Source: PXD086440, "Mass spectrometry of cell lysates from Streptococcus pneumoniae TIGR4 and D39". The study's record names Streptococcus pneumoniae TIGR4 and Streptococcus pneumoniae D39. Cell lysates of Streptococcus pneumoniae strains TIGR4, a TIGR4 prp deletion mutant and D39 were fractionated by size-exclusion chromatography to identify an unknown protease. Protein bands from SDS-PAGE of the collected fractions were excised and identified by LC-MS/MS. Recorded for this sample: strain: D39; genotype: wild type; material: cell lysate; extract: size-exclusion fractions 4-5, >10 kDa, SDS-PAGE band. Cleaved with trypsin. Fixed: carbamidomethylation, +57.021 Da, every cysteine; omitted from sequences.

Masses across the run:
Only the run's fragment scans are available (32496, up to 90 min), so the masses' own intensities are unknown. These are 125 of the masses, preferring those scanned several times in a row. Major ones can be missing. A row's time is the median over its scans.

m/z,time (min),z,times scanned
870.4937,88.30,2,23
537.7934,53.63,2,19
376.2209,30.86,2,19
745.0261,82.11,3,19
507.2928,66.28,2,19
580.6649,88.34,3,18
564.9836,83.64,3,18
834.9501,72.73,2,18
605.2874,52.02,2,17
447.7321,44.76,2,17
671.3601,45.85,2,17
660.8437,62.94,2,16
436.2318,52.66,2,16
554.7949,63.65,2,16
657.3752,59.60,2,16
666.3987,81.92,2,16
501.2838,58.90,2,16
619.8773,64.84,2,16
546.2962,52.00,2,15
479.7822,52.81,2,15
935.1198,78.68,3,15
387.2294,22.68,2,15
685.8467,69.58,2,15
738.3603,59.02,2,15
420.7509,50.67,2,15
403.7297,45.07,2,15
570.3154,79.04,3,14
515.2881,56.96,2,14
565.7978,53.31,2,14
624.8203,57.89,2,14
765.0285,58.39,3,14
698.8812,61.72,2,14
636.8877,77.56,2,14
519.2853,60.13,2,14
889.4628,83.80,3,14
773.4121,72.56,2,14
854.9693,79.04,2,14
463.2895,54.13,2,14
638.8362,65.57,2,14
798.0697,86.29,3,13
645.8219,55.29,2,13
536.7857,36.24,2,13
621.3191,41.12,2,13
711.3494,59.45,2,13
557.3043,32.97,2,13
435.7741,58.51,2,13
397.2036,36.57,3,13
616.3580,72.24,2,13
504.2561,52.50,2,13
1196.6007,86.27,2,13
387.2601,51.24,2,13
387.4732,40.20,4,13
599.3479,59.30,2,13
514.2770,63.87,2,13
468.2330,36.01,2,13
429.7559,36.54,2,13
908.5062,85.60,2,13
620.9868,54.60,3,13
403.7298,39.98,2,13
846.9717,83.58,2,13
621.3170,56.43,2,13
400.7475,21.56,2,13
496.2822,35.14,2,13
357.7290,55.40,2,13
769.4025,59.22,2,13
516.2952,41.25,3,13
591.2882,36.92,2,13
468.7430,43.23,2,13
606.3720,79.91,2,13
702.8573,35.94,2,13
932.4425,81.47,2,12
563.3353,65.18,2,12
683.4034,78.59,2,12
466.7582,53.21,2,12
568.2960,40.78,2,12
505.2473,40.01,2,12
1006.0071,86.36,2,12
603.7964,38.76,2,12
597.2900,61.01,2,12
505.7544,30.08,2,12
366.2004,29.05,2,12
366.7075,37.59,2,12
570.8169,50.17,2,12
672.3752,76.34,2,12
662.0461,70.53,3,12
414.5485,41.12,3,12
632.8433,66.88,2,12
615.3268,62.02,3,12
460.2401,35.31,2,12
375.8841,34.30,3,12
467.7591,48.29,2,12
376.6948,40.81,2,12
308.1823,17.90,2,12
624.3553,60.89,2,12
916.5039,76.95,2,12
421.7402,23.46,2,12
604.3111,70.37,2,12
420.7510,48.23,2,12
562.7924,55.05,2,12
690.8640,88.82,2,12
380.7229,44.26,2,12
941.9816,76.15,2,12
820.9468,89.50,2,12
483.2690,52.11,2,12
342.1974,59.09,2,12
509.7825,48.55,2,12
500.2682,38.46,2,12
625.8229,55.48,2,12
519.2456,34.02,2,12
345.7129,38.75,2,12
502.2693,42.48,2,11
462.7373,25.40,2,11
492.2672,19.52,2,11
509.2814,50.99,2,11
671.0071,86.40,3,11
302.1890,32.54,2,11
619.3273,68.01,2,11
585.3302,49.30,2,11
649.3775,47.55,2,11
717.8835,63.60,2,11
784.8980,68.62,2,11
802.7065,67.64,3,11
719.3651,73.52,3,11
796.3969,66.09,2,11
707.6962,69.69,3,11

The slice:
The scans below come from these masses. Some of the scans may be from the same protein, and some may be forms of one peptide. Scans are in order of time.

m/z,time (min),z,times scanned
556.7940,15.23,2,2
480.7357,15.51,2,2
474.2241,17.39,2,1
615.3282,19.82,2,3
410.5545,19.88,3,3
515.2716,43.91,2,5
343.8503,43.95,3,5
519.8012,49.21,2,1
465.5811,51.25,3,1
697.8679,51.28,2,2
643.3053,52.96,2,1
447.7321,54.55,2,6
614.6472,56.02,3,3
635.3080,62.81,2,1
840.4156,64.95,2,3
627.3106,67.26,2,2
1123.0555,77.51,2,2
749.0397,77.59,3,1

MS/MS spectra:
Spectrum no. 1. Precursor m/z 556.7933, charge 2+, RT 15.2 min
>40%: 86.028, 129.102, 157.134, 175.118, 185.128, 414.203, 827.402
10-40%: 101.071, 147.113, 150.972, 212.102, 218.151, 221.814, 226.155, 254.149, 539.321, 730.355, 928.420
Fragment assignments: a2 157.13 | b2 185.13 | y1 175.12 | y7^2+ 414.20 | y7 827.40 | y6 730.36 | int(PN) 212.10 | imm. Q 101.07
Proposed peptide: ALTPNQNAQR (90%)
Source protein: Rqc2 homolog RqcH (rqcH, A0A0H2ZPC8)

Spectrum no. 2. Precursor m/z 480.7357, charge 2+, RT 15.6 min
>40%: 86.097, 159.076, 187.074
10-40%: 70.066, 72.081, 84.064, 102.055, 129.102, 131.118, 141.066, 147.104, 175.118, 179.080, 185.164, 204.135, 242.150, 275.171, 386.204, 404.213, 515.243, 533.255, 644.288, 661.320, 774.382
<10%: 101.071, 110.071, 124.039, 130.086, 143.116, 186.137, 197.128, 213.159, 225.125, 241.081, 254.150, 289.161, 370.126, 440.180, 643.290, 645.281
Fragment assignments: imm. L/I 86.10 | b2 187.07 | a2 159.08 | y5 533.26 | y3 275.17 | y2 204.14 | y6-17 644.29 | int(LQ) 242.15 | y1-18 129.10 | y5-18 515.24 | y4 404.21 | y6 661.32 | imm. E 102.06 | y4-18 386.20 | imm. Q 101.07 | y1-17 130.09
Proposed peptide: GELQEEAGK (99%)
Source protein: Dipeptidase PepV (pepV, A0A0H2ZMN4)

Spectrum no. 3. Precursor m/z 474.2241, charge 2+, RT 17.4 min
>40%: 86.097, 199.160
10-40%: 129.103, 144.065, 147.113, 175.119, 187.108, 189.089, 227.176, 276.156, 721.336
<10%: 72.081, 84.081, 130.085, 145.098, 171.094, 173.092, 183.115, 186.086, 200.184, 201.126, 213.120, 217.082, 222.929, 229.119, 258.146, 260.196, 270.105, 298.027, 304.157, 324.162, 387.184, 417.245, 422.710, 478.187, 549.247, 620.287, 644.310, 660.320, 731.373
Fragment assignments: imm. L/I 86.10 | y1 175.12 | a2 189.09 | y3 417.25 | y6 731.37 | b2 217.08 | y5 660.32 | b3-18 270.11 | y2 304.16
Proposed peptide: DTANELER (98%)
Source protein: Rqc2 homolog RqcH (rqcH, A0A0H2ZPC8)

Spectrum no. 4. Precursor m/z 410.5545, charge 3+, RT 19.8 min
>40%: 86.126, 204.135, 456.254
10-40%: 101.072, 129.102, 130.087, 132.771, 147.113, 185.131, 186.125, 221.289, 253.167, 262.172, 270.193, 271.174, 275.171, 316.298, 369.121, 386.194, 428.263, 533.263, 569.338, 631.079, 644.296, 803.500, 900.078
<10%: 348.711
Relative to scan 2, this peptide measures about 269.18 Da heavier. Shared peaks include scan 2's y2, y3 and y5. Moved by the same mass: that scan's b2 to 456.25 (b4 here).
Fragment assignments: b4 456.25 | y2 204.14 | y1-18 129.10 | a4 428.26 | y3 275.17 | y1 147.11 | b5 569.34 | y5 533.26 | imm. Q 101.07 | b2-17 253.17 | y6-17 644.30 | y1-17 130.09 | y2-18 186.13 | b2 270.19
Proposed peptide: LRGELQEEAGK (99%)
Source protein: Dipeptidase PepV (pepV, A0A0H2ZMN4)

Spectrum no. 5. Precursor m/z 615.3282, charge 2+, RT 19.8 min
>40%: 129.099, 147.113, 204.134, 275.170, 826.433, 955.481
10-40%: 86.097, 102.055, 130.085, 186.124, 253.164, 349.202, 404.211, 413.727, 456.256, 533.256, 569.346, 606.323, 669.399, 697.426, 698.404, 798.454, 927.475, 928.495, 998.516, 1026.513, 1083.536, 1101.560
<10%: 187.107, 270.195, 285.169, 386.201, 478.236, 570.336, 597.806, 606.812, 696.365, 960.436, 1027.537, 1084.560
Same neutral mass as scan 4, at another charge and at about the same time. Recurring here: scan 4's b2, b4, b5, y1, y2, y3 and y5.
Fragment assignments: y2 204.13 | y3 275.17 | b8 955.48 | y1 147.11 | b7 826.43 | y2-18 186.12 | y1-17 130.09 | b5 569.35 | imm. E 102.06 | b4 456.26 | b2-17 253.16 | imm. L/I 86.10 | b9 1026.51 | y5 533.26 | b10 1083.54 | y4 404.21 | b7^2+ 413.73 | b6^2+ 349.20 | parent-18^2+ 606.32 | parent-17^2+ 606.81 | y4-18 386.20 | y2-17 187.11 | b5^2+ 285.17 | b2 270.20
Proposed peptide: LRGELQEEAGK (99%)
Source protein: Dipeptidase PepV (pepV, A0A0H2ZMN4)

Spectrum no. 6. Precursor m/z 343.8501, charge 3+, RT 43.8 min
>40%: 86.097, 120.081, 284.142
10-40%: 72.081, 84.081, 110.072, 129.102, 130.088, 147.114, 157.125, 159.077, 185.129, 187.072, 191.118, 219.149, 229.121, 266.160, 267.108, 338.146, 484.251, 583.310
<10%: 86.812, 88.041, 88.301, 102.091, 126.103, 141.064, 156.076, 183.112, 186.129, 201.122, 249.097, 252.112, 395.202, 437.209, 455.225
Fragment assignments: imm. F 120.08 | imm. L/I 86.10 | imm. H 110.07 | imm. V 72.08 | y4 484.25 | imm. K-17 84.08 | int(DA-28) 159.08 | b2 229.12 | y5 583.31 | y1-18 129.10 | y2-18 266.16 | y1 147.11 | int(EH) 267.11 | int(AEH) 338.15 | int(DA) 187.07 | y1-17 130.09 | y3-18 395.20 | int(EH-18) 249.10 | a2 201.12 | imm. D 88.04
Proposed peptide: LDAFVAEHK (95%)
Source protein: Dipeptidase PepV (pepV, A0A0H2ZMN4)

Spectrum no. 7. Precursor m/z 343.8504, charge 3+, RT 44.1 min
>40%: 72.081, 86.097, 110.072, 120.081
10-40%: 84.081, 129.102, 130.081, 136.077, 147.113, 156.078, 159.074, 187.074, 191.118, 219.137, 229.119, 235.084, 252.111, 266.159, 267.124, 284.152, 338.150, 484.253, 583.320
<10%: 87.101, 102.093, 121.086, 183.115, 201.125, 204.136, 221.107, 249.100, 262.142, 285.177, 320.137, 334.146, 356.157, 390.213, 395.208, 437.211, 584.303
The same precursor as scan 6 and at about the same time. Recurring here: scan 6's b2, y1, y4 and y5.
Fragment assignments: imm. F 120.08 | imm. L/I 86.10 | imm. H 110.07 | imm. V 72.08 | y4 484.25 | y5 583.32 | imm. K-17 84.08 | b2 229.12 | y2-18 266.16 | y1-18 129.10 | y1 147.11 | imm. F iso1 121.09 | y3-18 395.21 | a2 201.13 | imm. L/I iso1 87.10 | int(VAEH) 437.21
Proposed peptide: LDAFVAEHK (98%)
Source protein: Dipeptidase PepV (pepV, A0A0H2ZMN4)

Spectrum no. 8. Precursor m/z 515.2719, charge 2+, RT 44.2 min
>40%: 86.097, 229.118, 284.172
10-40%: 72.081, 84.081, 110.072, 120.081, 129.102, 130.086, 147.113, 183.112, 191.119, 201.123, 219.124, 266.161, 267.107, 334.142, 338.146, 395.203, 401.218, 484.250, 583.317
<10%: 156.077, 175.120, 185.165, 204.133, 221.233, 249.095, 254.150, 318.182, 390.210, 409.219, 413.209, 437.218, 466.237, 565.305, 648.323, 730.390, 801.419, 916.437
The same neutral mass as scan 7, in a different charge state and at about the same time. The peaks in common include that scan's b2, y1, y4 and y5.
Fragment assignments: imm. L/I 86.10 | b2 229.12 | y2 284.17 | imm. H 110.07 | a2 201.12 | y4 484.25 | y5 583.32 | imm. F 120.08 | y2-18 266.16 | y1-18 129.10 | y1 147.11 | imm. V 72.08 | int(EH) 267.11 | int(AEH) 338.15 | y7^2+ 401.22 | y3-18 395.20 | y1-17 130.09 | int(DAF) 334.14 | imm. K-17 84.08 | y6 730.39 | y3 413.21 | y7 801.42 | y8 916.44 | y5-18 565.31 | y4-18 466.24 | int(AFV) 318.18
Proposed peptide: LDAFVAEHK (99%)
Source protein: Dipeptidase PepV (pepV, A0A0H2ZMN4)

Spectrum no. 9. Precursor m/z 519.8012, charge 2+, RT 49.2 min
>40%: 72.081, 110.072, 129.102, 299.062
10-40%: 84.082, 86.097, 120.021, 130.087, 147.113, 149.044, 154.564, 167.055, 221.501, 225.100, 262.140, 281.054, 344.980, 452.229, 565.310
Fragment assignments: imm. H 110.07 | imm. V 72.08 | y1-18 129.10 | imm. L/I 86.10 | y1 147.11 | y2 262.14 | b4 452.23 | y1-17 130.09 | imm. K-17 84.08 | b2 225.10 | b5 565.31
Proposed peptide: HSNILLVDK (99%)
Source protein: Rqc2 homolog RqcH (rqcH, A0A0H2ZPC8)

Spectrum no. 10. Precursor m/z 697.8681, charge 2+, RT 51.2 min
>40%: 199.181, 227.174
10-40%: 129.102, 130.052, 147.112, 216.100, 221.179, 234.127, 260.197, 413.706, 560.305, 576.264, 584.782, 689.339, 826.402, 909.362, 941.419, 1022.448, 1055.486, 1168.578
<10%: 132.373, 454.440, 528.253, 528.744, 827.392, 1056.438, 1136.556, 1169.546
Fragment assignments: a2 199.18 | b2 227.17 | y1-18 129.10 | y10^2+ 584.78 | y1 147.11 | y7 826.40 | y9 1055.49 | y5 560.31 | y2 260.20 | y6 689.34 | y8 941.42 | y10 1168.58 | y7^2+ 413.71 | y10-17^2+ 576.26
Proposed peptide: ILLNDHEGENLK (99%)
Source protein: Dipeptidase PepV (pepV, A0A0H2ZMN4)

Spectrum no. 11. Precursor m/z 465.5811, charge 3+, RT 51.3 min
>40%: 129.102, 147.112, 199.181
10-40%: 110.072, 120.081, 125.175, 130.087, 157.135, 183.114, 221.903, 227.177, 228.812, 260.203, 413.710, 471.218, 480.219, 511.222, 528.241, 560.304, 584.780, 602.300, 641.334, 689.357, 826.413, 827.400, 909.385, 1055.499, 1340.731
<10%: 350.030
The same neutral mass as scan 10, at another charge and at about the same time. The peaks in common include scan 10's b2, y1, y5, y7, y7^2+ and y10^2+.
Fragment assignments: a2 199.18 | y1-18 129.10 | y1 147.11 | y1-17 130.09 | y5 560.30 | y6 689.36 | b2 227.18 | y9^2+ 528.24 | y10^2+ 584.78 | y7^2+ 413.71 | imm. H 110.07 | y11^2+ 641.33 | y7 826.41 | y8^2+ 471.22 | int(LNDH) 480.22
Proposed peptide: ILLNDHEGENLK (99%)
Source protein: Dipeptidase PepV (pepV, A0A0H2ZMN4)

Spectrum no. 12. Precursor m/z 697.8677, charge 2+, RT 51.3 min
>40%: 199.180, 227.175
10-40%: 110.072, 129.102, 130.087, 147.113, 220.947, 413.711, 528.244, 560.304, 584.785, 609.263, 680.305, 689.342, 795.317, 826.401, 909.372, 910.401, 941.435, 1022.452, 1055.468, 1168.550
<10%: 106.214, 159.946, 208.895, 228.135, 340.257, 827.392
Same neutral mass as scan 11, at another charge and at about the same time. The peaks in common include that scan's b2, y1, y5, y6, y7, y7^2+, y9^2+ and y10^2+.
Fragment assignments: a2 199.18 | b2 227.18 | y1 147.11 | y6 689.34 | y7 826.40 | y1-18 129.10 | y1-17 130.09 | y10^2+ 584.79 | y10 1168.55 | y9^2+ 528.24 | y9 1055.47 | y8 941.44 | y5 560.30 | y7^2+ 413.71 | imm. H 110.07 | int(LN) 228.14 | b3 340.26
Proposed peptide: ILLNDHEGENLK (99%)
Source protein: Dipeptidase PepV (pepV, A0A0H2ZMN4)

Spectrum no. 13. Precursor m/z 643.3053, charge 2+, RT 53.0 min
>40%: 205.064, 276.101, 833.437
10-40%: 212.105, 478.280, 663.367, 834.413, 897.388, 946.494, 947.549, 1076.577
Fragment assignments: b2 205.06 | b3 276.10 | y4 478.28 | b3-64 212.11 | y6 663.37
Proposed peptide: M(+15.99)GALSM(+15.99)NAGVFR (90%)
Source protein: Dipeptidase PepV (pepV, A0A0H2ZMN4)

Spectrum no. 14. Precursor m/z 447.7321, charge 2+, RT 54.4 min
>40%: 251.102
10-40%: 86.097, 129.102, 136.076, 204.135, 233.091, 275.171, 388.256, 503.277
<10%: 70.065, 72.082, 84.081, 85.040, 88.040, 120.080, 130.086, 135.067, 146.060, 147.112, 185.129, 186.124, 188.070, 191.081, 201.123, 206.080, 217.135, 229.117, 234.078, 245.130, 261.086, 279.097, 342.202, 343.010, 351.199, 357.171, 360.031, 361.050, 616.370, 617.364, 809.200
Fragment assignments: a2 251.10 | y2 204.14 | y3 275.17 | imm. Y 136.08 | imm. L/I 86.10 | y4 388.26 | y5 503.28 | y1-18 129.10 | int(LD) 229.12 | b2 279.10 | y1 147.11 | y6 616.37 | int(LD-28) 201.12 | int(LDI) 342.20 | y2-18 186.12 | imm. K-17 84.08 | a1 88.04 | y1-17 130.09 | b2-18 261.09 | int(IA) 185.13
Proposed peptide: DYLDIAGK (99%)
Source protein: Dipeptidase PepV (pepV, A0A0H2ZMN4)

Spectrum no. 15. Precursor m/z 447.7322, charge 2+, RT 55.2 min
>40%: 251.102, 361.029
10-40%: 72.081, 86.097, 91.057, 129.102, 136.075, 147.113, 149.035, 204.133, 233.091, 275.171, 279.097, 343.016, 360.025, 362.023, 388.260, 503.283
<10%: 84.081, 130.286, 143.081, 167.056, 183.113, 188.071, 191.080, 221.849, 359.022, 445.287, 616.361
Same precursor as scan 14. Recurring here: scan 14's b2, y1, y2, y3, y4, y5 and y6.
Fragment assignments: a2 251.10 | imm. Y 136.08 | imm. L/I 86.10 | y3 275.17 | y2 204.13 | y1 147.11 | y1-18 129.10 | y4 388.26 | b2 279.10 | y5 503.28 | y6 616.36 | imm. K-17 84.08
Proposed peptide: DYLDIAGK (99%)
Source protein: Dipeptidase PepV (pepV, A0A0H2ZMN4)

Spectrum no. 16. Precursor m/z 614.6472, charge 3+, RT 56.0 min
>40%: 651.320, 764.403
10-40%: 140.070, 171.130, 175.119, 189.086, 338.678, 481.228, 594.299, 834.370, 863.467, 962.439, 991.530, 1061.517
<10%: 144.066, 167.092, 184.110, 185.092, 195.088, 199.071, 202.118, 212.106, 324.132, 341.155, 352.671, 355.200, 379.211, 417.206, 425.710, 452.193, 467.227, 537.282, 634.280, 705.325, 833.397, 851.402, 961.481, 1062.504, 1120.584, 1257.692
Fragment assignments: y7 651.32 | y8 764.40 | b9-18^2+ 481.23 | b9-17 962.44 | y9 863.47 | y6 594.30 | y10 991.53 | b8-17 834.37 | y1 175.12 | int(GH) 195.09 | y11 1120.58 | b7-17 705.33 | y5 537.28 | b8-18 833.40 | b2-18 212.11 | b8 851.40 | int(GHE) 324.13 | y3 379.21 | a2 202.12 | int(GH-28) 167.09
Proposed peptide: QTGLQGHEQVIGGGTFGR (99%)
Source protein: Dipeptidase PepV (pepV, A0A0H2ZMN4)

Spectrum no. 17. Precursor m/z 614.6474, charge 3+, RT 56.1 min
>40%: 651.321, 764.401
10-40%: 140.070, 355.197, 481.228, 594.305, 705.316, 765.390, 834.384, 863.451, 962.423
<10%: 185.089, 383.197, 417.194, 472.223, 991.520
Same precursor as scan 16 and at about the same time. Recurring here: scan 16's y6, y7, y8 and y10.
Fragment assignments: y7 651.32 | y8 764.40 | b9-17 962.42 | b9-18^2+ 481.23 | b8-17 834.38 | y6 594.31 | b8-18^2+ 417.19 | y10 991.52 | b4-17 383.20
Proposed peptide: QTGLQGHEQVIGGGTFGR (60%)
Source protein: Dipeptidase PepV (pepV, A0A0H2ZMN4), if the peptide is right

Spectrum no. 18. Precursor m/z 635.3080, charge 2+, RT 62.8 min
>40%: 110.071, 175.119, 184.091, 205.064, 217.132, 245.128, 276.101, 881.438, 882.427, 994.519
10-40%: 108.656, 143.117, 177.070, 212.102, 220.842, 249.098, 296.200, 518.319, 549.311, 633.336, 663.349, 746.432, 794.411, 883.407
Fragment assignments: b2 205.06 | b3 276.10 | y8 881.44 | y1 175.12 | y9 994.52 | b3-64 212.10 | y6 663.35 | y7 794.41 | a2 177.07 | y5 549.31
Proposed peptide: M(+15.99)GALSMNAGVFR (99%)
Source protein: Dipeptidase PepV (pepV, A0A0H2ZMN4)

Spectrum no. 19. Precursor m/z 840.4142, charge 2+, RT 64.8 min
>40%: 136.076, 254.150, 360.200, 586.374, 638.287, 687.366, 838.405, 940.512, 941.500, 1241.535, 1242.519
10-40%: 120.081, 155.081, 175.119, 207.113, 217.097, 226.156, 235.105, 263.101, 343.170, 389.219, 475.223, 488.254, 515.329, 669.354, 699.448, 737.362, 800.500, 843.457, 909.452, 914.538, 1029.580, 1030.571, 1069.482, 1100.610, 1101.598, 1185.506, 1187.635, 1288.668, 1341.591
Fragment assignments: y5 586.37 | y8 914.54 | y1 175.12 | imm. F 120.08 | y9 1029.58 | b2 263.10 | y11 1187.64 | a2 235.11 | y6 699.45 | y10 1100.61 | y12 1288.67 | y7 800.50 | y4 515.33
Proposed peptide: FDETSADNTIALNIR (99%)
Source protein: Dipeptidase PepV (pepV, A0A0H2ZMN4)

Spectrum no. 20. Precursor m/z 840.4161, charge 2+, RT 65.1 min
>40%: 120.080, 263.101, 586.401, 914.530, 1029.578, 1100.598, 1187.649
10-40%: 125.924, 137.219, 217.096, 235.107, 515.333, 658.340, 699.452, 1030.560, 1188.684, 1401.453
Same precursor as scan 19 and at about the same time. The peaks in common include that scan's b2, y4, y6, y8, y9, y10 and y11.
Fragment assignments: b2 263.10 | imm. F 120.08 | y8 914.53 | y11 1187.65 | y9 1029.58 | y10 1100.60 | y6 699.45 | y4 515.33 | a2 235.11
Proposed peptide: FDETSADNTIALNIR (99%)
Source protein: Dipeptidase PepV (pepV, A0A0H2ZMN4)

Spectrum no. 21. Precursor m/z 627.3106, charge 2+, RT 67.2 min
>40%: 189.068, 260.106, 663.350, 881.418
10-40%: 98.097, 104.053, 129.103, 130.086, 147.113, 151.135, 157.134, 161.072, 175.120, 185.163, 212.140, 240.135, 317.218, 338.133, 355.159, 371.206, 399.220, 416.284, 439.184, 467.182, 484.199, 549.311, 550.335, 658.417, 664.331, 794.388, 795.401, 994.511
Relative to scan 18, the neutral mass is about 15.99 Da lighter. Shared peaks include that scan's y1, y5, y6, y8 and y9. Moved by the same mass: that scan's b2 to 189.07, b3 to 260.11.
Fragment assignments: b2 189.07 | b3 260.11 | y8 881.42 | y6 663.35 | imm. M 104.05 | y7 794.39 | y5 549.31 | y1 175.12 | y9 994.51 | a2 161.07
Proposed peptide: MGALSMNAGVFR (99%)
Source protein: Dipeptidase PepV (pepV, A0A0H2ZMN4)

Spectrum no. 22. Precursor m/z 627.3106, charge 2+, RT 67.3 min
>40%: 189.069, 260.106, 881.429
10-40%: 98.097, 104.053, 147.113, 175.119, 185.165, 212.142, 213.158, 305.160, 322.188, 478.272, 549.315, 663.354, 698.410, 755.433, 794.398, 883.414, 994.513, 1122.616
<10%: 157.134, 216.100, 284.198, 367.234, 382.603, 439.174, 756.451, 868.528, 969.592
The same precursor as scan 21 and at about the same time. Shared peaks include that scan's b2, b3, y1, y5, y6, y7, y8 and y9.
Fragment assignments: b3 260.11 | y8 881.43 | b2 189.07 | y6 663.35 | y7 794.40 | imm. M 104.05 | y1 175.12 | y9 994.51 | y4 478.27 | y5 549.32 | y2 322.19 | y2-17 305.16
Proposed peptide: MGALSMNAGVFR (99%)
Source protein: Dipeptidase PepV (pepV, A0A0H2ZMN4)

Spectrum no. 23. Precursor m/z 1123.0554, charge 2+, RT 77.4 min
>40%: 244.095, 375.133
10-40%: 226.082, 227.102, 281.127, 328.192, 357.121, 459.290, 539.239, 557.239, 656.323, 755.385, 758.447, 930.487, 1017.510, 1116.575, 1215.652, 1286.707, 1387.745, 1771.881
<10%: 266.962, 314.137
Fragment assignments: b2 244.10 | b3 375.13 | y18 1771.88 | y11 1116.58 | b3-18 357.12 | y10 1017.51 | b2-18 226.08 | y9 930.49 | y12 1215.65 | y4 459.29 | y14 1387.75 | int(PE) 227.10 | y7 758.45 | y13 1286.71 | int(PES) 314.14
Proposed peptide: ENMVPESATAVVSGDLADLQAK (99%)
Source protein: Dipeptidase PepV (pepV, A0A0H2ZMN4)

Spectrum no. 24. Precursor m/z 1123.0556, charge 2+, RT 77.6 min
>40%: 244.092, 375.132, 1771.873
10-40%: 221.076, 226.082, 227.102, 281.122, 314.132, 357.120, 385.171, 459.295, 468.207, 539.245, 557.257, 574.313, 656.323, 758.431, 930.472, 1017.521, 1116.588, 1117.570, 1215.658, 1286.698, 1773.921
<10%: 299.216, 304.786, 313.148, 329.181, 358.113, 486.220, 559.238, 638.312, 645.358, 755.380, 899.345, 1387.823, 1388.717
Same precursor as scan 23 and at about the same time. The peaks in common include that scan's y4, y7, y9, y10, y11, y12, y13 and y18.
Fragment assignments: b2 244.09 | b3 375.13 | y18 1771.87 | y10 1017.52 | y11 1116.59 | b3-18 357.12 | b2-18 226.08 | y7 758.43 | int(PESATA) 557.26 | y9 930.47 | y12 1215.66 | int(PES) 314.13 | y4 459.30 | int(PE) 227.10 | y5 574.31 | int(PESA) 385.17 | y13 1286.70 | y3-17 329.18 | y6 645.36 | b3-17 358.11 | int(PESAT) 486.22
Proposed peptide: ENMVPESATAVVSGDLADLQAK (99%)
Source protein: Dipeptidase PepV (pepV, A0A0H2ZMN4)

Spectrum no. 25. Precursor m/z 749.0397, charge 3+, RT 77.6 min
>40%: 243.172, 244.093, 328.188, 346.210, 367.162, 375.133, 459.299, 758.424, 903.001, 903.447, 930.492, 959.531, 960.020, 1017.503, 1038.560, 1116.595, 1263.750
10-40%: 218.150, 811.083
The same neutral mass as scan 24, in a different charge state and at about the same time. Recurring here: scan 24's b2, b3, y4, y9 and y11.
Fragment assignments: b2 244.09 | b3 375.13 | y11 1116.60 | y9 930.49 | y4 459.30 | y3 346.21 | y2 218.15
Proposed peptide: ENMVPESATAVVSGDLADLQAK (90%)
Source protein: Dipeptidase PepV (pepV, A0A0H2ZMN4)

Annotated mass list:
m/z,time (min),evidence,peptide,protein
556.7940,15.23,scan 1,ALTPNQNAQR,rqcH
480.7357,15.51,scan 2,GELQEEAGK,pepV
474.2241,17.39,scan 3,DTANELER,rqcH
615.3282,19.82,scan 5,LRGELQEEAGK,pepV
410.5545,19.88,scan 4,LRGELQEEAGK,pepV
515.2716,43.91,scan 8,LDAFVAEHK,pepV
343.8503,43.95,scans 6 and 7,LDAFVAEHK,pepV
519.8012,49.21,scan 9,HSNILLVDK,rqcH
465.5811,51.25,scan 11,ILLNDHEGENLK,pepV
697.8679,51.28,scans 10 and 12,ILLNDHEGENLK,pepV
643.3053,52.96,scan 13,M(+15.99)GALSM(+15.99)NAGVFR,pepV
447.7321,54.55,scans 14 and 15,DYLDIAGK,pepV
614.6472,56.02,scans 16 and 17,QTGLQGHEQVIGGGTFGR,pepV
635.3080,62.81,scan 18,M(+15.99)GALSMNAGVFR,pepV
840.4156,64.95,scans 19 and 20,FDETSADNTIALNIR,pepV
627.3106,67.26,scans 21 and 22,MGALSMNAGVFR,pepV
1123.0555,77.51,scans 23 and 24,ENMVPESATAVVSGDLADLQAK,pepV
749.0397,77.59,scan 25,ENMVPESATAVVSGDLADLQAK,pepV

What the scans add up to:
- Scans 1, 3 and 9: 3 peptides of Rqc2 homolog RqcH (rqcH, A0A0H2ZPC8). These scans cover residues 126-134, 205-212 and 349-358 of its 551 residues.
- Scans 2, 4, 5, 6, 7, 8, 10, 11, 12, 13, 14, 15, 16, 18, 19, 20, 21, 22, 23, 24 and 25: 9 peptides of Dipeptidase PepV (pepV, A0A0H2ZMN4). These scans cover residues 217-258, 298-317, 325-351 and 402-419 of its 466 residues. Scan 17 may belong here too.